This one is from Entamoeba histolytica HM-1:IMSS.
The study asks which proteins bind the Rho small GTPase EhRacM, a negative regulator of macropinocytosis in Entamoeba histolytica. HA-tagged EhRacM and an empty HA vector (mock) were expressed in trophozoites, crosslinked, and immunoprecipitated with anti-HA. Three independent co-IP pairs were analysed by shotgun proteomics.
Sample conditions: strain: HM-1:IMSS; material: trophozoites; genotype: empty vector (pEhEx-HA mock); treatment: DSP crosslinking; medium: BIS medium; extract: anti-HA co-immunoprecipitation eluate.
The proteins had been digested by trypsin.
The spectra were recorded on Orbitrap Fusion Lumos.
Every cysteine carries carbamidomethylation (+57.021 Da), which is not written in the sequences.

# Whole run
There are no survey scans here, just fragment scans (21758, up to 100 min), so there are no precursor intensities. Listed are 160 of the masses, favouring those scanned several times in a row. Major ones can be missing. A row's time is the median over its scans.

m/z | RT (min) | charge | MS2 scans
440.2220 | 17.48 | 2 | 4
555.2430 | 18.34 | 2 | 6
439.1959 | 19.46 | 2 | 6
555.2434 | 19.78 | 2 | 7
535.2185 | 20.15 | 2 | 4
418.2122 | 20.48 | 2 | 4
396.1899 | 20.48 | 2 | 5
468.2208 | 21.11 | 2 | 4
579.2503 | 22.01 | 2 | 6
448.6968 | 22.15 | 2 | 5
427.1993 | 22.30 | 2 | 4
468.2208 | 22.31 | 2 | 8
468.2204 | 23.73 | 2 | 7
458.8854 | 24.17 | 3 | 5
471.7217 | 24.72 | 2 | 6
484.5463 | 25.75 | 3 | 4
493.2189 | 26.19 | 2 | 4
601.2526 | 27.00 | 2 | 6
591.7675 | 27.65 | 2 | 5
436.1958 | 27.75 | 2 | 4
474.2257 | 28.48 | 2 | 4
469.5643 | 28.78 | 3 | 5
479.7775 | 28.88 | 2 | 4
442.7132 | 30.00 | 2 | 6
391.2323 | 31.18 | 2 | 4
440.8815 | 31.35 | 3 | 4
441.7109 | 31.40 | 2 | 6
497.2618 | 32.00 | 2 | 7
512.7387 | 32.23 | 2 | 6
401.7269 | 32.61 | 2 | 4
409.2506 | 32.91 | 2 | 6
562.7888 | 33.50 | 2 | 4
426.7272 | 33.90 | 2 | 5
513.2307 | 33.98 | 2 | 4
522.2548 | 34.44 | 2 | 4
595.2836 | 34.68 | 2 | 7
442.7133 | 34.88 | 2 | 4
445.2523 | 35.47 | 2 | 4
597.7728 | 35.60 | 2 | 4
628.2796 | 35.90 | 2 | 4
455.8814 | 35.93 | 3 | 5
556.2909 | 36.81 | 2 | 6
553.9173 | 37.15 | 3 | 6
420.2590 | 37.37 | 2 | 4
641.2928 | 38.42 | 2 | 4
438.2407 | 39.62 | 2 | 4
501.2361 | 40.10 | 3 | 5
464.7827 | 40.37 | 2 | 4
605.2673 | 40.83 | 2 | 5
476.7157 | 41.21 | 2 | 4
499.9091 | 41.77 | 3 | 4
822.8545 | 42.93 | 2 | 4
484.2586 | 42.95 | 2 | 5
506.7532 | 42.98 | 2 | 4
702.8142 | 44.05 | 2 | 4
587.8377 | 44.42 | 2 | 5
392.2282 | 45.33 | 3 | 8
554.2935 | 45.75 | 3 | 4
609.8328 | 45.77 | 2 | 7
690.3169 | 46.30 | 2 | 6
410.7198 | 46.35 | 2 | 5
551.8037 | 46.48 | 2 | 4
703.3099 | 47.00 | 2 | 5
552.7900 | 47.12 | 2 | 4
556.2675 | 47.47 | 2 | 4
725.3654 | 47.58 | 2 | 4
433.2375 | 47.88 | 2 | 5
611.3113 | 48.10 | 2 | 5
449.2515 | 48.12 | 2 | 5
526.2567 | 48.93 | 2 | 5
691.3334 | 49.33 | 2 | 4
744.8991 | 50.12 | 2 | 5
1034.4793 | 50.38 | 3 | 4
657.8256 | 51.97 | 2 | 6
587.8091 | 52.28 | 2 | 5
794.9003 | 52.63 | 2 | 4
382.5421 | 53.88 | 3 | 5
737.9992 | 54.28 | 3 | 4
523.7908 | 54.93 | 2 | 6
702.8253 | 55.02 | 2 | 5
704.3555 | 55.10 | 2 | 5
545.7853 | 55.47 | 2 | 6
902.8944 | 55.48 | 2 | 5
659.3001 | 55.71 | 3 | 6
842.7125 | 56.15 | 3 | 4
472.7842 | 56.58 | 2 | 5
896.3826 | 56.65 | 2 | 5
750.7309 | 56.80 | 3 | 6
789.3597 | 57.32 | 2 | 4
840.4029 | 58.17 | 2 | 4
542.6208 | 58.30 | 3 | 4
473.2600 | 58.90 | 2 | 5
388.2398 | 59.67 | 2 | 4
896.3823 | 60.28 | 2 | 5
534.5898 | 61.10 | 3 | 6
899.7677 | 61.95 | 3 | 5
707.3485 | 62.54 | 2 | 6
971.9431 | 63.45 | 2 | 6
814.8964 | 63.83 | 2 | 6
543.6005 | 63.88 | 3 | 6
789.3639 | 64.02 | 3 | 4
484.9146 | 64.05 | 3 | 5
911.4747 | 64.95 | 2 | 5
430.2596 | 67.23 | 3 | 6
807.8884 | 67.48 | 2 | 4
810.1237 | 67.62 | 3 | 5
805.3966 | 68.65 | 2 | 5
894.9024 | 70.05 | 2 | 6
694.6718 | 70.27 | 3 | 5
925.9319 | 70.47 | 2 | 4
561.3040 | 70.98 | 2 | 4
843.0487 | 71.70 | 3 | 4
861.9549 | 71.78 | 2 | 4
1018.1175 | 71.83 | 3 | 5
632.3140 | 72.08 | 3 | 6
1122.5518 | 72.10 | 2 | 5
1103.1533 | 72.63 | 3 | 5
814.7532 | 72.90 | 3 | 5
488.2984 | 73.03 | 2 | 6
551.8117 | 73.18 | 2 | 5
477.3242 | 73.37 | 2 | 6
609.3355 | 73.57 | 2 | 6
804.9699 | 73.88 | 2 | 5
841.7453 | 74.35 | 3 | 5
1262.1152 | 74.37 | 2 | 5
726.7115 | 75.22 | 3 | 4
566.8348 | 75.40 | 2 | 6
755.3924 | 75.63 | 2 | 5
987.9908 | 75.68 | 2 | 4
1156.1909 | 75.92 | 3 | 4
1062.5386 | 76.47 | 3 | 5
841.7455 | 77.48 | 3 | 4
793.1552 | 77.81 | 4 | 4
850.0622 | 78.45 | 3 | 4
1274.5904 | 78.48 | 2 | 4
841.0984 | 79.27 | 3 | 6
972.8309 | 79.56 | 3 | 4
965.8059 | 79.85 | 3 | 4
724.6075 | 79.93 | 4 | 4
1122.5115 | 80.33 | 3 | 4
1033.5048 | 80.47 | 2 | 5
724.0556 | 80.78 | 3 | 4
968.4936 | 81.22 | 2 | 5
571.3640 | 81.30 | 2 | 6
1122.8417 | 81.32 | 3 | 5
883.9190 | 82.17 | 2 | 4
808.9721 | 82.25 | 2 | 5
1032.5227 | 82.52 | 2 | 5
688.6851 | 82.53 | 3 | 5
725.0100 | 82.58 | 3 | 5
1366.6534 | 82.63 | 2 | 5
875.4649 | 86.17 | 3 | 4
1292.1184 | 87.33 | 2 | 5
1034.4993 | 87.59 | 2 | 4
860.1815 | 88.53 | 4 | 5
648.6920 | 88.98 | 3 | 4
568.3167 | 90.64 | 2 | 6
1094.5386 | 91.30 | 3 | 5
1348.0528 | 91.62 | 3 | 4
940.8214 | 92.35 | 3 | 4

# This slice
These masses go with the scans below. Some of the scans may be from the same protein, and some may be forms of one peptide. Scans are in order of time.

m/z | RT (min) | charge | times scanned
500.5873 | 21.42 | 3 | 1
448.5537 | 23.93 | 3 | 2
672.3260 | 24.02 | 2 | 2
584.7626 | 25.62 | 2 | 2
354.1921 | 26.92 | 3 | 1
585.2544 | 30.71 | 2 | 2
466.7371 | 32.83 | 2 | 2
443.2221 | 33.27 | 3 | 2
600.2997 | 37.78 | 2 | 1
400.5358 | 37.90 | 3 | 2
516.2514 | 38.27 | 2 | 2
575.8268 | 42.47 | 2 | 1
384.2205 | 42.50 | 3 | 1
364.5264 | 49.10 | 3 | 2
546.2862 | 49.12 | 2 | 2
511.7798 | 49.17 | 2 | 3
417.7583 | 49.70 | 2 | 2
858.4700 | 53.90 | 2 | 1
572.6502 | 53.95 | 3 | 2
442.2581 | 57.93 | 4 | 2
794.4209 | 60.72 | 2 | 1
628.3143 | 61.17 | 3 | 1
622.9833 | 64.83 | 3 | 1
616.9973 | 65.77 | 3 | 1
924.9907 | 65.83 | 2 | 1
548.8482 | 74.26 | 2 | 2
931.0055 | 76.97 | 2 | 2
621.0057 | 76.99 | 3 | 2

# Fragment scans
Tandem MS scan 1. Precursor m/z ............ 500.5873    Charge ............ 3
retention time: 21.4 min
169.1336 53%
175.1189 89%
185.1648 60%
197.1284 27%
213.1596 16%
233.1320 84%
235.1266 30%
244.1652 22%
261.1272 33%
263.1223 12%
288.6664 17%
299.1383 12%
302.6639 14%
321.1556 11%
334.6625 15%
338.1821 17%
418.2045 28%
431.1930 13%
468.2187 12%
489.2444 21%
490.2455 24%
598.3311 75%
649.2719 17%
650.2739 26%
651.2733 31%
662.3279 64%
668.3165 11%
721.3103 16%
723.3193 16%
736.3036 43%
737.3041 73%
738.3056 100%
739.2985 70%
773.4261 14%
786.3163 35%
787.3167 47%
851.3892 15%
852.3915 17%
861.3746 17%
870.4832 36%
Matched peaks: y(1) 175.1189; y(5) 662.3279; b(6) 668.3165; b(6)²⁺ 334.6625; y(5)-CH4SO 598.3311
Top candidate: IAHAQM(ox)AVPDM(ox)KR (highly likely, 90%)
Source protein: a variant or close relative of Large ribosomal subunit protein uL4 (RPL4, O15594)

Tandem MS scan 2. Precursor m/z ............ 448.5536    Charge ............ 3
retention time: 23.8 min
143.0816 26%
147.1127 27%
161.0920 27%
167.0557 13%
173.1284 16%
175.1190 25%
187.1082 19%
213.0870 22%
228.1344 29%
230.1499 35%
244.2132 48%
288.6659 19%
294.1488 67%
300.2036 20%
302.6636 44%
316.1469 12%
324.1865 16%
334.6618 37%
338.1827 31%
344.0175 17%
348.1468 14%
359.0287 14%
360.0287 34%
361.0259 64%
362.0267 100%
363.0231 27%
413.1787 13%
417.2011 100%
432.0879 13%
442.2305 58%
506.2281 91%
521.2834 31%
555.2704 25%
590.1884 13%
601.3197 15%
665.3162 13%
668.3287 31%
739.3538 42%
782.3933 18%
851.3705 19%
Matched peaks: y(1) 147.1127; y(2) 294.1488; y(4) 506.2281; b(5) 521.2834; b(6)²⁺ 334.6618; b(7) 739.3538; y(2)-CH4SO 230.1499; y(4)-CH4SO 442.2305
Top candidate: IAHAQM(ox)AVPDM(ox)K (almost certain, 99%)
Source protein: a variant or close relative of Large ribosomal subunit protein uL4 (RPL4, O15594)

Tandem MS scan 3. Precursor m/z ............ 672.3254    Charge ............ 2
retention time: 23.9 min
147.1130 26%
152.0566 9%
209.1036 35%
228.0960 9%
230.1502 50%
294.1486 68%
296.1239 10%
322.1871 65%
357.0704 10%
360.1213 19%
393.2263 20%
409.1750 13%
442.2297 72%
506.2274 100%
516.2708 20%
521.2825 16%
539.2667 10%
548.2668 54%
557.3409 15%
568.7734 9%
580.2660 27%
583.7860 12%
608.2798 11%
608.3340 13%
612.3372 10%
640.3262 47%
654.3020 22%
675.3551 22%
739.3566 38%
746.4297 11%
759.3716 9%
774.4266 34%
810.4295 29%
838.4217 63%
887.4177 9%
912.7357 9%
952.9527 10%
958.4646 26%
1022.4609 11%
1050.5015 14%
Same neutral mass as scan 2, in a different charge state and at about the same time. Recurring here: scan 2's b(5), b(7), y(1), y(2) and y(4).
Matched peaks: y(1) 147.1130; y(2) 294.1486; y(3) 409.1750; y(4) 506.2274; y(9) 1022.4609; y(10)²⁺ 580.2660; b(3) 322.1871; b(4) 393.2263; b(5) 521.2825; b(7) 739.3566; b(8) 838.4217; b(10) 1050.5015; y(2)-CH4SO 230.1502; y(4)-CH4SO 442.2297; y(6)-CH4SO 612.3372; y(7)-CH4SO 759.3716; y(9)-CH4SO 958.4646; y(10)-CH4SO²⁺ 548.2668; b(7)-CH4SO 675.3551; b(8)-CH4SO 774.4266; a(8) 810.4295; prec-CH4SO²⁺ 640.3262; internal AH 209.1036; internal PDM(ox) 360.1213
Top candidate: IAHAQM(ox)AVPDM(ox)K (almost certain, 99%)
Source protein: a variant or close relative of Large ribosomal subunit protein uL4 (RPL4, O15594)

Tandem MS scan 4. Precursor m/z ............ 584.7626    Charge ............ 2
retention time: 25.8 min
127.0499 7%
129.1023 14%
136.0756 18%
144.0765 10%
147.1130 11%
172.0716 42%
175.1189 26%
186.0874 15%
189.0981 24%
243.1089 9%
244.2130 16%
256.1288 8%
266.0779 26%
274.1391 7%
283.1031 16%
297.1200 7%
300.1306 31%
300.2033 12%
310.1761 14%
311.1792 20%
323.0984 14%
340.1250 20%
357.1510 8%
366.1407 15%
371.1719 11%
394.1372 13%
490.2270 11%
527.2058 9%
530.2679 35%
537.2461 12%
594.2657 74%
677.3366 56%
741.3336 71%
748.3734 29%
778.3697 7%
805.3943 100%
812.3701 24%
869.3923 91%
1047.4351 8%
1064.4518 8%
Matched peaks: y(1) 175.1189; y(4) 537.2461; y(5) 594.2657; y(6) 741.3336; y(6)²⁺ 371.1719; y(7) 812.3701; y(8) 869.3923; b(2) 172.0716; b(3) 300.1306; b(4) 357.1510; y(5)-CH4SO 530.2679; y(6)-CH4SO 677.3366; y(7)-CH4SO 748.3734; y(8)-CH4SO 805.3943; y(9)-H2O²⁺ 490.2270; b(3)-NH3 283.1031; b(4)-NH3 340.1250; a(2) 144.0765; internal GQ 186.0874; internal GQG 243.1089
Top candidate: NGQGAFGNM(ox)TR (almost certain, 99%)
Source protein: Large ribosomal subunit protein uL4 (RPL4, O15594)

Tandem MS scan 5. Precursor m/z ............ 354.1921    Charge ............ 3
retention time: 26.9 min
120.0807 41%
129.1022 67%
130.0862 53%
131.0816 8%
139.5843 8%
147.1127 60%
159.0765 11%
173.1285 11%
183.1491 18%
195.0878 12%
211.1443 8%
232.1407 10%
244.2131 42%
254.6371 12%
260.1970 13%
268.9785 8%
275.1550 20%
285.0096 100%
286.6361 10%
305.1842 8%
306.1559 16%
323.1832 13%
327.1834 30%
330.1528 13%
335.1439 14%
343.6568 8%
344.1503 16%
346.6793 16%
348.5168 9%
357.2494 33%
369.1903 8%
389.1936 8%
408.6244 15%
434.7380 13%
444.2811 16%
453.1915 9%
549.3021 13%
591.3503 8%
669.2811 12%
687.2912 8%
Matched peaks: y(1) 147.1127; y(2) 260.1970; y(3) 357.2494; y(4) 444.2811; y(5) 591.3503; b(3) 323.1832; y(1)-H2O 129.1022; y(1)-NH3 130.0862; b(3)-NH3 306.1559; b(4)-NH3 453.1915; b(6)-NH3 687.2912; b(6)-H2O²⁺ 343.6568; b(6)-NH3²⁺ 344.1503; prec-NH3³⁺ 348.5168; imm. F 120.0807
Top candidate: KGHM(ox)FSPLK (almost certain, 99%)
Source protein: Large ribosomal subunit protein uL4 (RPL4, O15594)

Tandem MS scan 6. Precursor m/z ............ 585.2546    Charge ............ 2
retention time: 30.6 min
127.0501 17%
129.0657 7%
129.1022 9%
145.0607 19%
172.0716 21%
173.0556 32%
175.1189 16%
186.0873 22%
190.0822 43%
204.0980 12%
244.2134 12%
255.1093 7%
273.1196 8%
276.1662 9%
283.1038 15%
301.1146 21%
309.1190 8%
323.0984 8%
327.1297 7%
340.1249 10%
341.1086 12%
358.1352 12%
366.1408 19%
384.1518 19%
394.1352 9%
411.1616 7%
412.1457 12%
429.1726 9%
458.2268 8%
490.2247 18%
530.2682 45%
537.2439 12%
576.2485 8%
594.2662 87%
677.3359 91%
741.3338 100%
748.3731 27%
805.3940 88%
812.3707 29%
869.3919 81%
Compared with scan 4, this peptide measures about 0.98 Da heavier. The peaks in common include that scan's y(1), y(4), y(5), y(6), y(7) and y(8). Shifted by that mass: that scan's b(2) to 173.0556, b(3) to 301.1146, b(4) to 358.1352.
Matched peaks: y(1) 175.1189; y(2) 276.1662; y(4) 537.2439; y(5) 594.2662; y(6) 741.3338; y(7) 812.3707; y(8) 869.3919; b(2) 173.0556; b(3) 301.1146; b(4) 358.1352; b(5) 429.1726; y(5)-CH4SO 530.2682; y(6)-CH4SO 677.3359; y(7)-CH4SO 748.3731; y(8)-CH4SO 805.3940; y(9)-H2O²⁺ 490.2247; b(3)-H2O 283.1038; b(4)-H2O 340.1249; b(4)-NH3 341.1086; b(5)-H2O 411.1616; b(5)-NH3 412.1457; a(2) 145.0607; a(3) 273.1196; internal GA 129.0657; internal GN 172.0716; internal GQ 186.0873
Top candidate: N(deam)GQGAFGNM(ox)TR (highly likely, 95%)
Source protein: Large ribosomal subunit protein uL4 (RPL4, O15594)

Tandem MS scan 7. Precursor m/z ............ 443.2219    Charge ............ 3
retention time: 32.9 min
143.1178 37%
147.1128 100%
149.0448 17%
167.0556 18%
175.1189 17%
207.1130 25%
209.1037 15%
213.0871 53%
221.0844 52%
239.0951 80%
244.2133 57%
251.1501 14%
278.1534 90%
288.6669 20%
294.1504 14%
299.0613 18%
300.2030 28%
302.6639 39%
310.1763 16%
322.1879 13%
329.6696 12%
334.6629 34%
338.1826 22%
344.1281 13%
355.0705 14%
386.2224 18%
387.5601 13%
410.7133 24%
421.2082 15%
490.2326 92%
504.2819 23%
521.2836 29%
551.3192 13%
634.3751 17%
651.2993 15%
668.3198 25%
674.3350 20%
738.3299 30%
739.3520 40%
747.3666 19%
Compared with scan 3, this peptide measures about 15.99 Da lighter. The peaks in common include scan 3's b(3), b(5), b(7) and y(1). Shifted by that mass: that scan's y(2) to 278.1534, y(4) to 490.2326.
Matched peaks: y(1) 147.1128; y(2) 278.1534; y(4) 490.2326; b(3) 322.1879; b(5) 521.2836; b(6) 668.3198; b(6)²⁺ 334.6629; b(7) 739.3520; b(8)-H2O²⁺ 410.7133; internal PDM 344.1281
Top candidate: IAHAQM(ox)AVPDMK (almost certain, 99%)
Source protein: a variant or close relative of Large ribosomal subunit protein uL4 (RPL4, O15594)

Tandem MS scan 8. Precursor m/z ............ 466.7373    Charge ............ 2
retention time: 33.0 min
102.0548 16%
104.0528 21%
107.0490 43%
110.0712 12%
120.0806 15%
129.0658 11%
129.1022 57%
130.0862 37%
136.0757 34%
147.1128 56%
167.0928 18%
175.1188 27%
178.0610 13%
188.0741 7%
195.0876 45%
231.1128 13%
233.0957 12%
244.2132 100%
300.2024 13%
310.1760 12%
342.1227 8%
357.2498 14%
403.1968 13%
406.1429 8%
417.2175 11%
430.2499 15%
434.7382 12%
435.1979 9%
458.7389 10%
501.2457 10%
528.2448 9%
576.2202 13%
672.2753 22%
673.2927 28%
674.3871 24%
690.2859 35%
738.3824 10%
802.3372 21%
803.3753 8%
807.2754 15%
Against scan 5, this peptide measures about 128.09 Da lighter. The peaks in common include that scan's y(1) and y(3). Shifted by that mass: that scan's b(3) to 195.0876 (b(2) here).
Matched peaks: y(1) 147.1128; y(3) 357.2498; y(6) 738.3824; b(2) 195.0876; b(3) 342.1227; b(5) 576.2202; y(1)-H2O 129.1022; y(1)-NH3 130.0862; y(6)-CH4SO 674.3871; a(2) 167.0928; prec-CH4SO²⁺ 434.7382; imm. M 104.0528; imm. H 110.0712; imm. F 120.0806
Top candidate: GHM(ox)FSPLK (almost certain, 99%)
Source protein: Large ribosomal subunit protein uL4 (RPL4, O15594)

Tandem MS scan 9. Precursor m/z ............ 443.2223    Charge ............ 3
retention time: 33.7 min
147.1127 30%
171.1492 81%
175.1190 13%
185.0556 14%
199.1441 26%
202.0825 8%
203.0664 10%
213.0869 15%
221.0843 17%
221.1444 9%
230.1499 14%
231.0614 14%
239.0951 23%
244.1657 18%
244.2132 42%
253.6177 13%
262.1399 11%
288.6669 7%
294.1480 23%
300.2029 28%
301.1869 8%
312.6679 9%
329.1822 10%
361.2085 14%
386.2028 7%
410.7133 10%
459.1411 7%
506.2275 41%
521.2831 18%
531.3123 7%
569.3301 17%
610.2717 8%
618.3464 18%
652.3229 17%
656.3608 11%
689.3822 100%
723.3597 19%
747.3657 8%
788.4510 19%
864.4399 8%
Compared with scan 3, this peptide measures about 15.99 Da lighter. Recurring here: that scan's b(5), y(1), y(2) and y(4). Shifted by that mass: scan 3's b(7) to 723.3597.
Matched peaks: y(1) 147.1127; y(2) 294.1480; y(4) 506.2275; y(4)²⁺ 253.6177; b(5) 521.2831; b(6) 652.3229; b(7) 723.3597; y(2)-CH4SO 230.1499
Top candidate: IAHAQMAVPDM(ox)K (almost certain, 99%)
Source protein: a variant or close relative of Large ribosomal subunit protein uL4 (RPL4, O15594)

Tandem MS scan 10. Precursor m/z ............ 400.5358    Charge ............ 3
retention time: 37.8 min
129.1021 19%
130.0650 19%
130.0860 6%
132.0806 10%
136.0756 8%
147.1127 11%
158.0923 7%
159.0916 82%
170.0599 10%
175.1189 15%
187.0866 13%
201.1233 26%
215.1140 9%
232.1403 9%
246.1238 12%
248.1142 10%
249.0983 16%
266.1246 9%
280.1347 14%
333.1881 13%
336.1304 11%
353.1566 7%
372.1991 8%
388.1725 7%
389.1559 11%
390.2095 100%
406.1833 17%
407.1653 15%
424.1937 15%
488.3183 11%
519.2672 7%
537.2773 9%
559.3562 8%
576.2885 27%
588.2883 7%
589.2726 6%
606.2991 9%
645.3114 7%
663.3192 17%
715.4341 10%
Matched peaks: y(1) 175.1189; y(2) 232.1403; y(3) 333.1881; y(4) 390.2095; y(5) 576.2885; y(6) 663.3192; b(2) 266.1246; b(3) 353.1566; b(4) 424.1937; b(5) 537.2773; y(1)-NH3 158.0923; y(2)-NH3 215.1140; y(4)-H2O 372.1991; y(5)-NH3²⁺ 280.1347; y(6)-H2O 645.3114; b(2)-H2O 248.1142; b(2)-NH3 249.0983; b(3)-NH3 336.1304; b(4)-H2O 406.1833; b(4)-NH3 407.1653; b(5)-H2O 519.2672; b(6)-H2O 606.2991; internal IS 201.1233; imm. W 159.0916
Top candidate: QHSAISWGTGR (almost certain, 99%)
Source protein: Large ribosomal subunit protein uL4 (RPL4, O15594)

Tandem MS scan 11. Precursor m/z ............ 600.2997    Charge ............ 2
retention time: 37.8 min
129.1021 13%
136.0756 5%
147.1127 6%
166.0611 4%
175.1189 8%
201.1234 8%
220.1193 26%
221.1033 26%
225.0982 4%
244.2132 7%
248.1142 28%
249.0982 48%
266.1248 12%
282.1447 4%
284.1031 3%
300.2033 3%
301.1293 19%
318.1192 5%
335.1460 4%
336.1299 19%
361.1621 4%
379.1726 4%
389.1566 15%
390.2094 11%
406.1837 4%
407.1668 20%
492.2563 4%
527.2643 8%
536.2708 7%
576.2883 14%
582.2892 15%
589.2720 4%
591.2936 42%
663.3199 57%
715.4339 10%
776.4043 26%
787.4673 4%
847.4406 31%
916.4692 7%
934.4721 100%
The same neutral mass as scan 10, at another charge and at about the same time. The peaks in common include scan 10's b(2), y(1), y(4), y(5) and y(6).
Matched peaks: y(1) 175.1189; y(4) 390.2094; y(5) 576.2883; y(6) 663.3199; y(7) 776.4043; y(8) 847.4406; y(9) 934.4721; y(10)²⁺ 536.2708; b(2) 266.1248; y(9)-H2O 916.4692; y(10)-H2O²⁺ 527.2643; b(2)-H2O 248.1142; b(2)-NH3 249.0982; b(3)-H2O 335.1460; b(3)-NH3 336.1299; b(4)-H2O 406.1837; b(4)-NH3 407.1668; prec-H2O²⁺ 591.2936; internal IS 201.1234; internal HS 225.0982
Top candidate: QHSAISWGTGR (almost certain, 99%)
Source protein: Large ribosomal subunit protein uL4 (RPL4, O15594)

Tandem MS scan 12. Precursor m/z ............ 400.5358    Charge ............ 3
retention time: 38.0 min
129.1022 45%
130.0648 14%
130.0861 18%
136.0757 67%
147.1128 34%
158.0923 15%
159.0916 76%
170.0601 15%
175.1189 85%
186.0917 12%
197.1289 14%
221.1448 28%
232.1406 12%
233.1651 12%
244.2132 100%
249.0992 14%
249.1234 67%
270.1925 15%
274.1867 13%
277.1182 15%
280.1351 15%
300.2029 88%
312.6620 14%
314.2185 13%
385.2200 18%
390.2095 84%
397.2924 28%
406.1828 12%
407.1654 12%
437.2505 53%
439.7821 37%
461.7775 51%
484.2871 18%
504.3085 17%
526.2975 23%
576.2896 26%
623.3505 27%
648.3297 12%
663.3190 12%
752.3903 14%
The same precursor as scan 10 and at about the same time. Recurring here: scan 10's y(1), y(2), y(4), y(5) and y(6).
Matched peaks: y(1) 175.1189; y(2) 232.1406; y(4) 390.2095; y(5) 576.2896; y(6) 663.3190; b(6)²⁺ 312.6620; y(1)-NH3 158.0923; y(5)-NH3²⁺ 280.1351; b(2)-NH3 249.0992; b(4)-H2O 406.1828; b(4)-NH3 407.1654; imm. W 159.0916
Top candidate: QHSAISWGTGR (almost certain, 99%)
Source protein: Large ribosomal subunit protein uL4 (RPL4, O15594)

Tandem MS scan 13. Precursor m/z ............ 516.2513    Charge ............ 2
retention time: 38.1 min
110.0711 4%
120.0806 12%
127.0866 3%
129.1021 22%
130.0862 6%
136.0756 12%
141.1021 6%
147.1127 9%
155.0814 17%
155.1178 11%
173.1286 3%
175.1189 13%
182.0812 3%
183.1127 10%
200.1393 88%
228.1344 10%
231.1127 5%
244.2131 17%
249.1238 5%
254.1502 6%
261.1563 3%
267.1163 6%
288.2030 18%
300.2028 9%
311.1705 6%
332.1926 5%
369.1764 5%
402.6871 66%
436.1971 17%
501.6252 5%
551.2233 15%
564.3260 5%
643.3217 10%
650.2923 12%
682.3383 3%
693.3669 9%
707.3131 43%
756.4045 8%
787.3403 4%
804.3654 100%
Matched peaks: y(1) 175.1189; y(3) 436.1971; y(4) 551.2233; y(5) 650.2923; y(6) 707.3131; y(7) 804.3654; y(7)²⁺ 402.6871; b(2) 228.1344; y(7)-NH3 787.3403; a(2) 200.1393; internal PG-CO 127.0866; internal PG 155.0814; internal PGV 254.1502; internal PGVD 369.1764
Top candidate: NIPGVDTCR (almost certain, 99%)
Source protein: Large ribosomal subunit protein uL4 (RPL4, O15594)

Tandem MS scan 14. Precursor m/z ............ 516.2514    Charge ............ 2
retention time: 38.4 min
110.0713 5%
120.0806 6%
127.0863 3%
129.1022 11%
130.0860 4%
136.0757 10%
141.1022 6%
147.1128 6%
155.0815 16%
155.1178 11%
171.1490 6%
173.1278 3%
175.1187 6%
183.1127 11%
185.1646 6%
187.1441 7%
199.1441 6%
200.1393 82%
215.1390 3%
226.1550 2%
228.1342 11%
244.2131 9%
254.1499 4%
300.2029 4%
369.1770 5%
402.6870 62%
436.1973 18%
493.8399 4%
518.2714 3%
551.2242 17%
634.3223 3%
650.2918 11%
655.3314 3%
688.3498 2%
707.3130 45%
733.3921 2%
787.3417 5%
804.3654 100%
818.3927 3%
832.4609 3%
Same precursor as scan 13 and at about the same time. Shared peaks include scan 13's b(2), y(1), y(3), y(4), y(5), y(6), y(7) and y(7)²⁺.
Matched peaks: y(1) 175.1187; y(3) 436.1973; y(4) 551.2242; y(5) 650.2918; y(6) 707.3130; y(7) 804.3654; y(7)²⁺ 402.6870; b(2) 228.1342; y(7)-NH3 787.3417; a(2) 200.1393; internal PG-CO 127.0863; internal PG 155.0815; internal PGV 254.1499; internal PGVD 369.1770
Top candidate: NIPGVDTCR (almost certain, 99%)
Source protein: Large ribosomal subunit protein uL4 (RPL4, O15594)

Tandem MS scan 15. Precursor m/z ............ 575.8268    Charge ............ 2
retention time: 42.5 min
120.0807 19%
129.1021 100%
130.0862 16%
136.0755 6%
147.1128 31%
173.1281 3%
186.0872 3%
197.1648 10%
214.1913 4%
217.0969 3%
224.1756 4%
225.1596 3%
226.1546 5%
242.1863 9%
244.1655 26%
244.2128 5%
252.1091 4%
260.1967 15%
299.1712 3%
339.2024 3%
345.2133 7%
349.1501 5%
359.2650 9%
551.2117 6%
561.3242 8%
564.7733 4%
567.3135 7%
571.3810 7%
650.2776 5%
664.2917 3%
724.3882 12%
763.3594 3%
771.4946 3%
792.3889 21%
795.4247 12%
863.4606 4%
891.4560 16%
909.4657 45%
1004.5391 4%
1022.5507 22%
Matched peaks: y(1) 147.1128; y(2) 260.1967; y(3) 359.2650; y(5) 561.3242; y(6) 724.3882; y(7) 795.4247; y(8) 909.4657; y(9) 1022.5507; b(2) 242.1863; b(7) 792.3889; b(8) 891.4560; b(9) 1004.5391; y(1)-H2O 129.1021; y(1)-NH3 130.0862; b(2)-H2O 224.1756; b(2)-NH3 225.1596; b(3)-NH3 339.2024; a(2) 214.1913; a(8) 863.4606; prec-NH3²⁺ 567.3135; internal NA 186.0872; internal INA 299.1712; internal NAY 349.1501; imm. Y 136.0755
Top candidate: KINAYSDVLK (almost certain, 99%)
Source protein: Large ribosomal subunit protein uL4 (RPL4, O15594)

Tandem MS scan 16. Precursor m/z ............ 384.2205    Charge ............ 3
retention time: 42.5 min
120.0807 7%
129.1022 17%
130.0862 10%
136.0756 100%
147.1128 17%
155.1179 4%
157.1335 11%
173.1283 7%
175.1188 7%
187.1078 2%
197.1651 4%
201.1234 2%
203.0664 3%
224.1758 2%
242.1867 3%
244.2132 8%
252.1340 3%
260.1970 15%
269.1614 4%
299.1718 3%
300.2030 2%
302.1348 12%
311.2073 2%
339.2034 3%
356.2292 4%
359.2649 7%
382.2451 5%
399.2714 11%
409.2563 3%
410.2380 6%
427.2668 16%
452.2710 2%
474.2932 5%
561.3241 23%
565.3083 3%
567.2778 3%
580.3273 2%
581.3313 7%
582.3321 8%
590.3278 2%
The same neutral mass as scan 15, at another charge and at about the same time. The peaks in common include that scan's b(2), y(1), y(2), y(3) and y(5).
Matched peaks: y(1) 147.1128; y(2) 260.1970; y(3) 359.2649; y(4) 474.2932; y(5) 561.3241; b(2) 242.1867; b(3) 356.2292; b(4) 427.2668; b(5) 590.3278; y(1)-H2O 129.1022; y(1)-NH3 130.0862; b(2)-H2O 224.1758; b(3)-NH3 339.2034; b(4)-H2O 409.2563; b(4)-NH3 410.2380; a(4) 399.2714; internal SD 203.0664; internal INA 299.1718; internal SDV 302.1348; imm. Y 136.0756
Top candidate: KINAYSDVLK (almost certain, 99%)
Source protein: Large ribosomal subunit protein uL4 (RPL4, O15594)

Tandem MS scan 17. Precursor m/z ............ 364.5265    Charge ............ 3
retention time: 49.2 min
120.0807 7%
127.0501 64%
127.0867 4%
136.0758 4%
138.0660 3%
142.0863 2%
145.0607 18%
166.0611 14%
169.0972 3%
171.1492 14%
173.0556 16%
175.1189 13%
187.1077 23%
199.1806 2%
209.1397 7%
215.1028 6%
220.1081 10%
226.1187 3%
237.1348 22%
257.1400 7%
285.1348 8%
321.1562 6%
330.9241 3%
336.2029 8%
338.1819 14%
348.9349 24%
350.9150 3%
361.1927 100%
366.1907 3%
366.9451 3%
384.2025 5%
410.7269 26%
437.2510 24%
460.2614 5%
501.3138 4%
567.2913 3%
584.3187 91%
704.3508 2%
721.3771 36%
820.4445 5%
Matched peaks: y(1) 175.1189; y(2) 338.1819; y(3) 437.2510; y(4) 584.3187; y(5) 721.3771; y(5)²⁺ 361.1927; y(6) 820.4445; y(6)²⁺ 410.7269; y(7)²⁺ 460.2614; b(2) 173.0556; y(2)-NH3 321.1562; y(4)-NH3 567.2913; y(5)-NH3 704.3508; a(2) 145.0607; internal DV-CO 187.1077; internal VH-CO 209.1397; internal DV 215.1028; internal VH 237.1348; internal HF-CO 257.1400; internal HF 285.1348; internal VVH 336.2029; internal VHF 384.2025; imm. F 120.0807; imm. Y 136.0758
Top candidate: GDVVHFVYR (almost certain, 99%)
Source protein: Large ribosomal subunit protein uL4 (RPL4, O15594)

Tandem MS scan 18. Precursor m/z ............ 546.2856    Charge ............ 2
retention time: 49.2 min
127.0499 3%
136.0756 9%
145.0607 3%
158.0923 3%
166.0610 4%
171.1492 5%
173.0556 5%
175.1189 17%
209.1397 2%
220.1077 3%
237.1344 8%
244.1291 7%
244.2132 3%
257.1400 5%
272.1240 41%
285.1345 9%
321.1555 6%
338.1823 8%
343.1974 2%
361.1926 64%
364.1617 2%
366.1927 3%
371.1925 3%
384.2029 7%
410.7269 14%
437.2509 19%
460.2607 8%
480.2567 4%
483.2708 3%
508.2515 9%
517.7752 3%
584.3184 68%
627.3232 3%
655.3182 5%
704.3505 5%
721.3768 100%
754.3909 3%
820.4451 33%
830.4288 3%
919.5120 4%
Same neutral mass as scan 17, in a different charge state and at about the same time. Recurring here: scan 17's y(2), y(3), y(4), y(5), y(5)²⁺, y(6), y(6)²⁺ and y(7)²⁺.
Matched peaks: y(1) 175.1189; y(2) 338.1823; y(3) 437.2509; y(4) 584.3184; y(5) 721.3768; y(5)²⁺ 361.1926; y(6) 820.4451; y(6)²⁺ 410.7269; y(7) 919.5120; y(7)²⁺ 460.2607; y(8)²⁺ 517.7752; b(2) 173.0556; b(3) 272.1240; b(4) 371.1925; b(5) 508.2515; b(6) 655.3182; b(7) 754.3909; y(1)-NH3 158.0923; y(2)-NH3 321.1555; y(5)-NH3 704.3505; a(2) 145.0607; a(3) 244.1291; a(4) 343.1974; a(5) 480.2567; a(6) 627.3232; internal VH-CO 209.1397; internal VH 237.1344; internal HF-CO 257.1400; internal HF 285.1345; internal VHF 384.2029; internal VVHF 483.2708; imm. Y 136.0756
Top candidate: GDVVHFVYR (almost certain, 99%)
Source protein: Large ribosomal subunit protein uL4 (RPL4, O15594)

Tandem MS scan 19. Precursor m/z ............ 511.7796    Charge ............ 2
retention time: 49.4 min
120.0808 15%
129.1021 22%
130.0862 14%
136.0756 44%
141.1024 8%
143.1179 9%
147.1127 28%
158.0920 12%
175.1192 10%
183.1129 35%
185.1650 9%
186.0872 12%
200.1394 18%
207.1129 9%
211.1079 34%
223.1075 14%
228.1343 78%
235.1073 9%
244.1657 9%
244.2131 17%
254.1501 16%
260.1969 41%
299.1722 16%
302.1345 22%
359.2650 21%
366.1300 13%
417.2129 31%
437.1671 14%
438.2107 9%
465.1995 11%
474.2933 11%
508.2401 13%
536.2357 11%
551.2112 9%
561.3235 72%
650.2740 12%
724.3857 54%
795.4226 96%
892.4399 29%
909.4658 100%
Against scan 15, this peptide measures about 128.09 Da lighter. Recurring here: that scan's y(1), y(2), y(3), y(5), y(6), y(7) and y(8).
Matched peaks: y(1) 147.1127; y(2) 260.1969; y(3) 359.2650; y(4) 474.2933; y(5) 561.3235; y(6) 724.3857; y(7) 795.4226; y(8) 909.4658; b(2) 228.1343; b(3) 299.1722; y(1)-H2O 129.1021; y(1)-NH3 130.0862; y(8)-NH3 892.4399; b(2)-NH3 211.1079; a(2) 200.1394; internal NA-CO 158.0920; internal NA 186.0872; internal AY-CO 207.1129; internal AY 235.1073; internal SDV 302.1345; internal YSD 366.1300; internal AYSD 437.1671; internal YSDV 465.1995; imm. Y 136.0756
Top candidate: INAYSDVLK (almost certain, 99%)
Source protein: Large ribosomal subunit protein uL4 (RPL4, O15594)

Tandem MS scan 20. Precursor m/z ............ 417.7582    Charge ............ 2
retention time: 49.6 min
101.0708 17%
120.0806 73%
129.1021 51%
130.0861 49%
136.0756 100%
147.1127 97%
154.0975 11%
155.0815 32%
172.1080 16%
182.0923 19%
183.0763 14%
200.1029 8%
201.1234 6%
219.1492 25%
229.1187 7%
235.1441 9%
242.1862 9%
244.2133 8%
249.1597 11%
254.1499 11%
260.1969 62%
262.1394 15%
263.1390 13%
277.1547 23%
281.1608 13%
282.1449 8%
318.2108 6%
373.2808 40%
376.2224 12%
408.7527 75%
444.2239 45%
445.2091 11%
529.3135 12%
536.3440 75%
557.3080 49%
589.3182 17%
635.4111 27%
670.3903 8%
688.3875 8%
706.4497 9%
Matched peaks: y(1) 147.1127; y(2) 260.1969; y(3) 373.2808; y(4) 536.3440; y(5) 635.4111; y(5)²⁺ 318.2108; y(6) 706.4497; b(2) 200.1029; y(1)-H2O 129.1021; y(1)-NH3 130.0861; y(2)-H2O 242.1862; b(2)-H2O 182.0923; b(2)-NH3 183.0763; b(3)-H2O 281.1608; b(3)-NH3 282.1449; b(4)-H2O 444.2239; b(4)-NH3 445.2091; b(5)-H2O 557.3080; b(6)-H2O 670.3903; a(1) 101.0708; a(2) 172.1080; prec-H2O²⁺ 408.7527; internal VY-CO 235.1441; internal YL-CO 249.1597; internal VY 263.1390; internal YL 277.1547; internal VYL 376.2224; imm. Y 136.0756
Top candidate: QAVYLLK (almost certain, 99%)
Source protein: Large ribosomal subunit protein uL4 (RPL4, O15594)

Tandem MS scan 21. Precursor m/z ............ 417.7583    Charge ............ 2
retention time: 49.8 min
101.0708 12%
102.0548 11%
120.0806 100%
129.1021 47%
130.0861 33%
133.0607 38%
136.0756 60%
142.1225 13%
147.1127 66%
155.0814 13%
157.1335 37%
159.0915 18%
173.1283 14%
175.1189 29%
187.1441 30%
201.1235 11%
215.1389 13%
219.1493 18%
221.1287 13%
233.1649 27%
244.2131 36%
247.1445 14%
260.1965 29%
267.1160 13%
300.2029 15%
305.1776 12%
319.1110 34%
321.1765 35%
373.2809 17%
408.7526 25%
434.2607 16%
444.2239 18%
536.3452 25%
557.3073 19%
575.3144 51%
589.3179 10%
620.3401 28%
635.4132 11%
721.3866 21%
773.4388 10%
Same precursor as scan 20 and at about the same time. The peaks in common include scan 20's y(1), y(2), y(3), y(4) and y(5).
Matched peaks: y(1) 147.1127; y(2) 260.1965; y(3) 373.2809; y(4) 536.3452; y(5) 635.4132; b(5) 575.3144; y(1)-H2O 129.1021; y(1)-NH3 130.0861; b(4)-H2O 444.2239; b(5)-H2O 557.3073; a(1) 101.0708; prec-H2O²⁺ 408.7526; imm. Y 136.0756
Top candidate: QAVYLLK (almost certain, 99%)
Source protein: Large ribosomal subunit protein uL4 (RPL4, O15594)

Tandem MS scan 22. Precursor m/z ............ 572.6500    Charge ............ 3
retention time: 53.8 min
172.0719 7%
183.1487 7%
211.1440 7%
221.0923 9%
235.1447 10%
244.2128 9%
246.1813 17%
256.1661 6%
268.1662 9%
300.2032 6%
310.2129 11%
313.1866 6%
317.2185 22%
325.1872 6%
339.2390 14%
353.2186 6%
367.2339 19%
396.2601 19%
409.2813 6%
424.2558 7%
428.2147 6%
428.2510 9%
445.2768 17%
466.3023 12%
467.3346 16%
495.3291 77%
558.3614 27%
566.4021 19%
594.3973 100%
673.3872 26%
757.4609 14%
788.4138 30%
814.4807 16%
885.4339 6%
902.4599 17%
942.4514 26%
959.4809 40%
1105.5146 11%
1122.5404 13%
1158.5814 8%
Matched peaks: y(2) 246.1813; y(3) 317.2185; y(4) 445.2768; y(5) 558.3614; y(6) 673.3872; y(7) 788.4138; y(8) 902.4599; y(9) 959.4809; y(10) 1122.5404; b(4) 396.2601; b(5) 495.3291; b(6) 594.3973; b(7) 757.4609; b(8) 814.4807; b(11) 1158.5814; y(4)-NH3 428.2510; y(8)-NH3 885.4339; y(9)-NH3 942.4514; y(10)-NH3 1105.5146; a(5) 467.3346; a(6) 566.4021; internal GN 172.0719; internal PL-CO 183.1487; internal PL 211.1440; internal YG 221.0923; internal GPL 268.1662; internal PLV 310.2129; internal LQA 313.1866; internal GPLV 367.2339; internal PLVV 409.2813; internal DLQA 428.2147
Top candidate: KGPLVVYGNDDLQAVK (almost certain, 99%)
Source protein: Large ribosomal subunit protein uL4 (RPL4, O15594)

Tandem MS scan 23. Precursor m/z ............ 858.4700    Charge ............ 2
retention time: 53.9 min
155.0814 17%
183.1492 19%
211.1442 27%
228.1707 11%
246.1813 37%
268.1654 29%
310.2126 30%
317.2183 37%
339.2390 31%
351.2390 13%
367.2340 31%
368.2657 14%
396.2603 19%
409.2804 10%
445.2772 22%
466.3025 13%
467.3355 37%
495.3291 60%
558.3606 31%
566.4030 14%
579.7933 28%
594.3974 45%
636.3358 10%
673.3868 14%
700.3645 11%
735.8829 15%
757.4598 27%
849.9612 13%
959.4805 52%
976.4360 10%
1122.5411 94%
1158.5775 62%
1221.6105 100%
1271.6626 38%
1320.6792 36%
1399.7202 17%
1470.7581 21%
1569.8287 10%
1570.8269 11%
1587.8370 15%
Same neutral mass as scan 22, at another charge and at about the same time. Recurring here: scan 22's b(11), y(2), y(3), y(4), y(5), y(6), y(9) and y(10).
Matched peaks: y(2) 246.1813; y(3) 317.2183; y(4) 445.2772; y(5) 558.3606; y(6) 673.3868; y(9) 959.4805; y(10) 1122.5411; y(11) 1221.6105; y(12) 1320.6792; y(15) 1587.8370; b(4) 396.2603; b(5) 495.3291; b(6) 594.3974; b(7) 757.4598; b(11) 1158.5775; b(11)²⁺ 579.7933; b(12) 1271.6626; b(12)²⁺ 636.3358; b(13) 1399.7202; b(13)²⁺ 700.3645; b(14) 1470.7581; b(14)²⁺ 735.8829; b(15) 1569.8287; y(2)-H2O 228.1707; a(4) 368.2657; a(5) 467.3355; a(6) 566.4030; prec-NH3²⁺ 849.9612; internal GP 155.0814; internal PL-CO 183.1492; internal PL 211.1442; internal GPL 268.1654; internal PLV 310.2126; internal GPLV 367.2340; internal PLVV 409.2804; b(15) iso1 1570.8269
Top candidate: KGPLVVYGNDDLQAVK (almost certain, 99%)
Source protein: Large ribosomal subunit protein uL4 (RPL4, O15594)

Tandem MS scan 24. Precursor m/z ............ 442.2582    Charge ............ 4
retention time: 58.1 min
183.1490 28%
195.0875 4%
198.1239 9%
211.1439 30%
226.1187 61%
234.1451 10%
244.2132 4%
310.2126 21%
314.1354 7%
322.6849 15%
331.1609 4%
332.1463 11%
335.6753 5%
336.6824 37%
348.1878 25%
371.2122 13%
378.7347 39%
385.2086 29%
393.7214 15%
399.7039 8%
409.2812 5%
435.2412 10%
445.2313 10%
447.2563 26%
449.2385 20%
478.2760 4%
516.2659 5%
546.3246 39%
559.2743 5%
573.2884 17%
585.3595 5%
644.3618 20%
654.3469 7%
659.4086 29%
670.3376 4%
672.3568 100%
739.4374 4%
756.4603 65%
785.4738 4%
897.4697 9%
Matched peaks: y(2) 234.1451; y(3) 348.1878; y(4) 447.2563; y(5) 546.3246; y(6) 659.4086; y(7) 756.4603; y(7)²⁺ 378.7347; b(2) 195.0875; b(3) 332.1463; b(4) 445.2313; b(5) 516.2659; b(6) 573.2884; b(7) 672.3568; b(7)²⁺ 336.6824; b(8)²⁺ 385.2086; b(9) 897.4697; b(9)²⁺ 449.2385; y(3)-NH3 331.1609; y(7)-NH3 739.4374; b(3)-H2O 314.1354; b(7)-H2O 654.3469; a(7) 644.3618; internal IP-CO 183.1490; internal PQ-CO 198.1239; internal IP 211.1439; internal PQ 226.1187; internal PLV 310.2126; internal PLVV 409.2812
Top candidate: GHHIAGVPQIPLVVNSK (almost certain, 99%)
Source protein: Large ribosomal subunit protein uL4 (RPL4, O15594)

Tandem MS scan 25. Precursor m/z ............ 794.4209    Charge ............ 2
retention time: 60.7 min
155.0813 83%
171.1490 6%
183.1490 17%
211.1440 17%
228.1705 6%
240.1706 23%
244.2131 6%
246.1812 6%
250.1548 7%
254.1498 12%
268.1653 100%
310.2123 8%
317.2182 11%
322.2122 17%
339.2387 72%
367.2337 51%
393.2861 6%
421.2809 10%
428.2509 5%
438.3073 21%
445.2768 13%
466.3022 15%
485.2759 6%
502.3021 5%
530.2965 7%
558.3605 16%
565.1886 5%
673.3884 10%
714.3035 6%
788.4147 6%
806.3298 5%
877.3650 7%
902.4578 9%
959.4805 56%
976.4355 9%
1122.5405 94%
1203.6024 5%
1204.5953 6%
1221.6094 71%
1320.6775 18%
Compared with scan 23, this peptide measures about 128.10 Da lighter. Recurring here: scan 23's y(3), y(4), y(5), y(6), y(9), y(10), y(11) and y(12). Shifted by that mass: that scan's b(4) to 268.1653 (b(3) here), b(5) to 367.2337 (b(4) here), b(6) to 466.3022 (b(5) here).
Matched peaks: y(2) 246.1812; y(3) 317.2182; y(4) 445.2768; y(5) 558.3605; y(6) 673.3884; y(7) 788.4147; y(8) 902.4578; y(9) 959.4805; y(10) 1122.5405; y(11) 1221.6094; y(12) 1320.6775; b(2) 155.0813; b(3) 268.1653; b(4) 367.2337; b(5) 466.3022; y(2)-H2O 228.1705; y(4)-NH3 428.2509; y(11)-H2O 1203.6024; b(3)-H2O 250.1548; a(3) 240.1706; a(4) 339.2387; a(5) 438.3073; internal PL-CO 183.1490; internal PL 211.1440; internal PLV 310.2123; y(11)-H2O iso1 1204.5953
Top candidate: GPLVVYGNDDLQAVK (almost certain, 99%)
Source protein: Large ribosomal subunit protein uL4 (RPL4, O15594)

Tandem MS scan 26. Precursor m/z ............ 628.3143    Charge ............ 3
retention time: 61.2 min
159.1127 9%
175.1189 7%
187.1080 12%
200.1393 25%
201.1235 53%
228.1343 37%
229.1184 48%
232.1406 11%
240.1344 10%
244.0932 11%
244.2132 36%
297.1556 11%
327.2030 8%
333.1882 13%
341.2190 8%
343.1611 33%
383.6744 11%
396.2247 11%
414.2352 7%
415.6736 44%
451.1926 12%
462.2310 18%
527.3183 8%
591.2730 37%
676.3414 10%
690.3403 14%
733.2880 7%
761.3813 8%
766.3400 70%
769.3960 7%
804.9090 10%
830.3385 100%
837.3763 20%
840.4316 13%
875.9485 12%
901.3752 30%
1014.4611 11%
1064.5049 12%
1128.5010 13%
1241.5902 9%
Matched peaks: y(1) 175.1189; y(2) 232.1406; y(6) 733.2880; y(7) 830.3385; y(7)²⁺ 415.6736; y(8) 901.3752; y(8)²⁺ 451.1926; y(9) 1014.4611; y(10) 1128.5010; y(11) 1241.5902; b(2) 229.1184; b(3) 343.1611; y(7)-CH4SO 766.3400; y(7)-CH4SO²⁺ 383.6744; y(8)-CH4SO 837.3763; y(10)-CH4SO 1064.5049; a(2) 201.1235; internal SV-CO 159.1127; internal SV 187.1080; internal NL-CO 200.1393; internal NL 228.1343; internal EN 244.0932; internal VLN 327.2030; internal LNL 341.2190; internal NLAP 396.2247; internal NLSV 414.2352
Top candidate: VENLSVLNLAPGCHM(ox)GR (almost certain, 99%)
Source protein: Large ribosomal subunit protein uL4 (RPL4, O15594)

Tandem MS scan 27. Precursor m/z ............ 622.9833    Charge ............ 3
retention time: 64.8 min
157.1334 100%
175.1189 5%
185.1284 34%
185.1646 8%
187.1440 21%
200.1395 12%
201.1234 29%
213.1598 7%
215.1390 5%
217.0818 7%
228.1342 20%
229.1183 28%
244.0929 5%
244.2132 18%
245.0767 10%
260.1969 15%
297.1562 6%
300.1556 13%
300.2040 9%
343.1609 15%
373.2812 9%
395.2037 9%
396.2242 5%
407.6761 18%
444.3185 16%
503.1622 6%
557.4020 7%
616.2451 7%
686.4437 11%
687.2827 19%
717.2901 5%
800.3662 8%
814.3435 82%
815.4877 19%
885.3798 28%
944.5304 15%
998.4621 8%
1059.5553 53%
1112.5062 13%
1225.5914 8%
Relative to scan 26, the neutral mass is about 15.99 Da lighter. The peaks in common include that scan's b(2), b(3) and y(1). Shifted by that mass, divided by the ion's charge: scan 26's y(6) to 717.2901, y(7) to 814.3435, y(7)²⁺ to 407.6761, y(8) to 885.3798, y(9) to 998.4621.
Matched peaks: y(1) 175.1189; y(6) 717.2901; y(7) 814.3435; y(7)²⁺ 407.6761; y(8) 885.3798; y(9) 998.4621; y(10) 1112.5062; y(11) 1225.5914; b(2) 229.1183; b(3) 343.1609; a(2) 201.1234; internal NLAP 396.2242
Top candidate: VENLSVLNLAPGCHMGR (almost certain, 99%)
Source protein: Large ribosomal subunit protein uL4 (RPL4, O15594)
Probably mixed in: ALDEEEIAILK, charge 2, m/z 622.34; its peaks: b(2) 185.1284; y(2) 260.1969; b(3) 300.1556; y(3) 373.2812; y(4) 444.3185; y(5) 557.4020; y(6) 686.4437; b(6) 687.2827; b(7) 800.3662; y(7) 815.4877; y(8) 944.5304; y(9) 1059.5553

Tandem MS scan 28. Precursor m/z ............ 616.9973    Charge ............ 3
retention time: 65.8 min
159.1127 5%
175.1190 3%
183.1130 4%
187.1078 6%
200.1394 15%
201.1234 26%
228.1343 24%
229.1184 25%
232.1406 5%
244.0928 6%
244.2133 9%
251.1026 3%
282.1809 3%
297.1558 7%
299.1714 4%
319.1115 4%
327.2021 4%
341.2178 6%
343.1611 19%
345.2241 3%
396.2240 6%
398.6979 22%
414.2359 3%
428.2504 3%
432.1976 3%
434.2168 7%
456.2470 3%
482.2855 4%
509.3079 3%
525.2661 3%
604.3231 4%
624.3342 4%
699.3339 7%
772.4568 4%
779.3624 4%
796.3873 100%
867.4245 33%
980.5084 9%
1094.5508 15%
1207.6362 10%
Matched peaks: y(1) 175.1190; y(2) 232.1406; y(3) 345.2241; y(4) 482.2855; y(6) 699.3339; y(7) 796.3873; y(7)²⁺ 398.6979; y(8) 867.4245; y(8)²⁺ 434.2168; y(9) 980.5084; y(10) 1094.5508; y(11) 1207.6362; y(11)²⁺ 604.3231; b(2) 229.1184; b(3) 343.1611; b(4) 456.2470; y(7)-NH3 779.3624; b(5)-H2O 525.2661; b(6)-H2O 624.3342; a(2) 201.1234; a(4) 428.2504; internal SV-CO 159.1127; internal SV 187.1078; internal NL-CO 200.1394; internal NL 228.1343; internal EN 244.0928; internal LAP 282.1809; internal NLA 299.1714; internal VLN 327.2021; internal LNL 341.2178; internal NLAP 396.2240; internal NLSV 414.2359
Top candidate: VENLSVLNLAPGCHIGR (almost certain, 99%)
Source protein: a variant or close relative of Large ribosomal subunit protein uL4 (RPL4, O15594)

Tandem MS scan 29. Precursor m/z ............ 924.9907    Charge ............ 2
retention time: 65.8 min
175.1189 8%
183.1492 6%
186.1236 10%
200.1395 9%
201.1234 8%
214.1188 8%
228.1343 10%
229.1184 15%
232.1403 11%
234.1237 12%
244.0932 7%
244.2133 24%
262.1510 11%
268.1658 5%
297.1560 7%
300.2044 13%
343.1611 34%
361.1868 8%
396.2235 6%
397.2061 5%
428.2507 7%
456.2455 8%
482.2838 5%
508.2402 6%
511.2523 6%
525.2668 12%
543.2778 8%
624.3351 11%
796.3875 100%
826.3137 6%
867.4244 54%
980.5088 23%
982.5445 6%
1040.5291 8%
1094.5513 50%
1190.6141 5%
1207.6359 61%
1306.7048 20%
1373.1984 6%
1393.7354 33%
Same neutral mass as scan 28, at another charge and at about the same time. Recurring here: that scan's y(1), y(2), y(4), y(7), y(8), y(9), y(10) and y(11).
Matched peaks: y(1) 175.1189; y(2) 232.1403; y(4) 482.2838; y(7) 796.3875; y(8) 867.4244; y(9) 980.5088; y(10) 1094.5513; y(11) 1207.6359; y(12) 1306.7048; y(13) 1393.7354; b(2) 229.1184; b(3) 343.1611; b(4) 456.2455; b(5) 543.2778; y(11)-NH3 1190.6141; b(5)-H2O 525.2668; b(6)-H2O 624.3351; a(2) 201.1234; a(4) 428.2507; internal NL-CO 200.1395; internal NL 228.1343; internal EN 244.0932; internal NLAP 396.2235
Top candidate: VENLSVLNLAPGCHIGR (almost certain, 99%)
Source protein: a variant or close relative of Large ribosomal subunit protein uL4 (RPL4, O15594)

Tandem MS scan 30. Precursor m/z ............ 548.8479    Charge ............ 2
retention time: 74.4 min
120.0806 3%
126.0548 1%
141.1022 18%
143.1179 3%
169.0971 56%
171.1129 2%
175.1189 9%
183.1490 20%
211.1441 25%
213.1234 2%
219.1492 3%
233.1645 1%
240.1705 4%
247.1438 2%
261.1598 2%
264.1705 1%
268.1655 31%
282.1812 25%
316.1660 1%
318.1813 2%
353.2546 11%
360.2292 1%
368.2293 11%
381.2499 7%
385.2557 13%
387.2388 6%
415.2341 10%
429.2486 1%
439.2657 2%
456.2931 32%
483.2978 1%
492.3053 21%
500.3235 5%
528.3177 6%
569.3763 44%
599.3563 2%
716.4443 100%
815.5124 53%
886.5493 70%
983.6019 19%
Matched peaks: y(1) 175.1189; y(3) 385.2557; y(4) 456.2931; y(5) 569.3763; y(6) 716.4443; y(7) 815.5124; y(8) 886.5493; y(9) 983.6019; y(9)²⁺ 492.3053; b(2) 211.1441; b(3) 282.1812; b(4) 381.2499; b(5) 528.3177; y(3)-NH3 368.2293; y(4)-NH3 439.2657; b(3)-H2O 264.1705; a(2) 183.1490; a(4) 353.2546; a(5) 500.3235; internal PA-CO 141.1022; internal AV-CO 143.1179; internal PA 169.0971; internal AV 171.1129; internal VF-CO 219.1492; internal FL-CO 233.1645; internal VF 247.1438; internal FL 261.1598; internal PAV 268.1655; internal AVF 318.1813; internal VFL 360.2292; internal PAVF 415.2341; internal FLAP 429.2486; internal PAVFLA 599.3563; imm. F 120.0806
Top candidate: LPAVFLAPIR (almost certain, 99%)
Source protein: Large ribosomal subunit protein uL4 (RPL4, O15594)

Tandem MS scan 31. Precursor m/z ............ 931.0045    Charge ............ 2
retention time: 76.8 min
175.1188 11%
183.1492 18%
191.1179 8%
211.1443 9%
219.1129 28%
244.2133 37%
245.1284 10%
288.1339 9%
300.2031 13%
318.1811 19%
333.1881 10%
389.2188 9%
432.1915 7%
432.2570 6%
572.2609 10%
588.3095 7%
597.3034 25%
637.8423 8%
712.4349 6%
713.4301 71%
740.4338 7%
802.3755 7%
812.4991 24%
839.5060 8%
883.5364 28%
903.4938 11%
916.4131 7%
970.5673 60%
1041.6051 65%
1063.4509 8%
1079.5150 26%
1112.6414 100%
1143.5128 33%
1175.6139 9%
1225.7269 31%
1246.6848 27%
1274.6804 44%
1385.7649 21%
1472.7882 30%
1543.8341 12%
Matched peaks: y(1) 175.1188; y(3) 333.1881; y(4) 432.2570; y(7) 713.4301; y(8) 812.4991; y(9) 883.5364; y(10) 970.5673; y(11) 1041.6051; y(12) 1112.6414; y(13) 1225.7269; y(14) 1385.7649; y(15) 1472.7882; y(16) 1543.8341; b(2) 219.1129; b(3) 318.1811; b(4) 389.2188; a(2) 191.1179; internal ASCI 432.1915
Top candidate: FAVASCIAASAVPALVSAR (almost certain, 99%)
Source protein: Large ribosomal subunit protein uL4 (RPL4, O15594)

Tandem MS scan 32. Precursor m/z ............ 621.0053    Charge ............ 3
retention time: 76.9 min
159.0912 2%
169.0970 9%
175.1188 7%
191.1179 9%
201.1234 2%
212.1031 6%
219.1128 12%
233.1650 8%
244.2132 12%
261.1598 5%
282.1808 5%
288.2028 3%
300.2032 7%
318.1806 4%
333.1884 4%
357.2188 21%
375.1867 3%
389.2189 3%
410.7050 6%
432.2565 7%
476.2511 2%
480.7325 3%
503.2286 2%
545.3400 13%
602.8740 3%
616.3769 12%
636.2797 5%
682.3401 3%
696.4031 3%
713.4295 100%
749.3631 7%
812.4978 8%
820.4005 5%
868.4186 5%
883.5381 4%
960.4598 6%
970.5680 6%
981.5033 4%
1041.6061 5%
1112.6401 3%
The same neutral mass as scan 31, in a different charge state and at about the same time. The peaks in common include scan 31's y(3), y(4), y(7), y(8), y(9), y(10), y(11) and y(12).
Matched peaks: y(1) 175.1188; y(3) 333.1884; y(4) 432.2565; y(5) 545.3400; y(6) 616.3769; y(7) 713.4295; y(7)²⁺ 357.2188; y(8) 812.4978; y(9) 883.5381; y(10) 970.5680; y(11) 1041.6061; y(12) 1112.6401; b(2) 219.1128; b(3) 318.1806; b(4) 389.2189; b(5) 476.2511; b(6) 636.2797; b(7) 749.3631; b(8) 820.4005; y(7)-NH3 696.4031; b(10)-H2O 960.4598; a(2) 191.1179; internal PA 169.0970; internal PAL 282.1808
Top candidate: FAVASCIAASAVPALVSAR (almost certain, 99%)
Source protein: Large ribosomal subunit protein uL4 (RPL4, O15594)

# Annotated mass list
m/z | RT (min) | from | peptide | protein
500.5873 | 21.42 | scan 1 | IAHAQM(ox)AVPDM(ox)KR | a variant or close relative of RPL4
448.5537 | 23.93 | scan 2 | IAHAQM(ox)AVPDM(ox)K | a variant or close relative of RPL4
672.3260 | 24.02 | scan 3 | IAHAQM(ox)AVPDM(ox)K | a variant or close relative of RPL4
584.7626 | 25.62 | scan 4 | NGQGAFGNM(ox)TR | RPL4
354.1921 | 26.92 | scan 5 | KGHM(ox)FSPLK | RPL4
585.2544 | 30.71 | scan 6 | N(deam)GQGAFGNM(ox)TR | RPL4
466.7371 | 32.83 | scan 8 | GHM(ox)FSPLK | RPL4
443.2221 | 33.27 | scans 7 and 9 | IAHAQMAVPDM(ox)K | a variant or close relative of RPL4
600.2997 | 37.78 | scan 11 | QHSAISWGTGR | RPL4
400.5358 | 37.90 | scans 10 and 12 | QHSAISWGTGR | RPL4
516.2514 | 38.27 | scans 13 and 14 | NIPGVDTCR | RPL4
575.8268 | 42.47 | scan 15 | KINAYSDVLK | RPL4
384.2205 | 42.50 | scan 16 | KINAYSDVLK | RPL4
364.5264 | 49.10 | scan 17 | GDVVHFVYR | RPL4
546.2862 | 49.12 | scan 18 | GDVVHFVYR | RPL4
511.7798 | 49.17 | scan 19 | INAYSDVLK | RPL4
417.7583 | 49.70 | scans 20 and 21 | QAVYLLK | RPL4
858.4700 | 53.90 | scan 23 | KGPLVVYGNDDLQAVK | RPL4
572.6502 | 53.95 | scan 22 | KGPLVVYGNDDLQAVK | RPL4
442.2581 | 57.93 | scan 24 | GHHIAGVPQIPLVVNSK | RPL4
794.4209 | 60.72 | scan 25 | GPLVVYGNDDLQAVK | RPL4
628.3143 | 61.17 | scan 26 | VENLSVLNLAPGCHM(ox)GR | RPL4
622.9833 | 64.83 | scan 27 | VENLSVLNLAPGCHMGR | RPL4
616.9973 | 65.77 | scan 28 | VENLSVLNLAPGCHIGR | a variant or close relative of RPL4
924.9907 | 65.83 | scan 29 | VENLSVLNLAPGCHIGR | a variant or close relative of RPL4
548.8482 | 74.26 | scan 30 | LPAVFLAPIR | RPL4
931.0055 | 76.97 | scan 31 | FAVASCIAASAVPALVSAR | RPL4
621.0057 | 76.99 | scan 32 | FAVASCIAASAVPALVSAR | RPL4

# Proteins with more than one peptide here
- Scans 1, 2, 3, 4, 5, 6, 7, 8, 9, 10, 11, 12, 13, 14, 15, 16, 17, 18, 19, 20, 21, 22, 23, 24, 25, 26, 27, 28, 29, 30, 31 and 32: 18 peptides of Large ribosomal subunit protein uL4 (RPL4, O15594) or of its close relatives.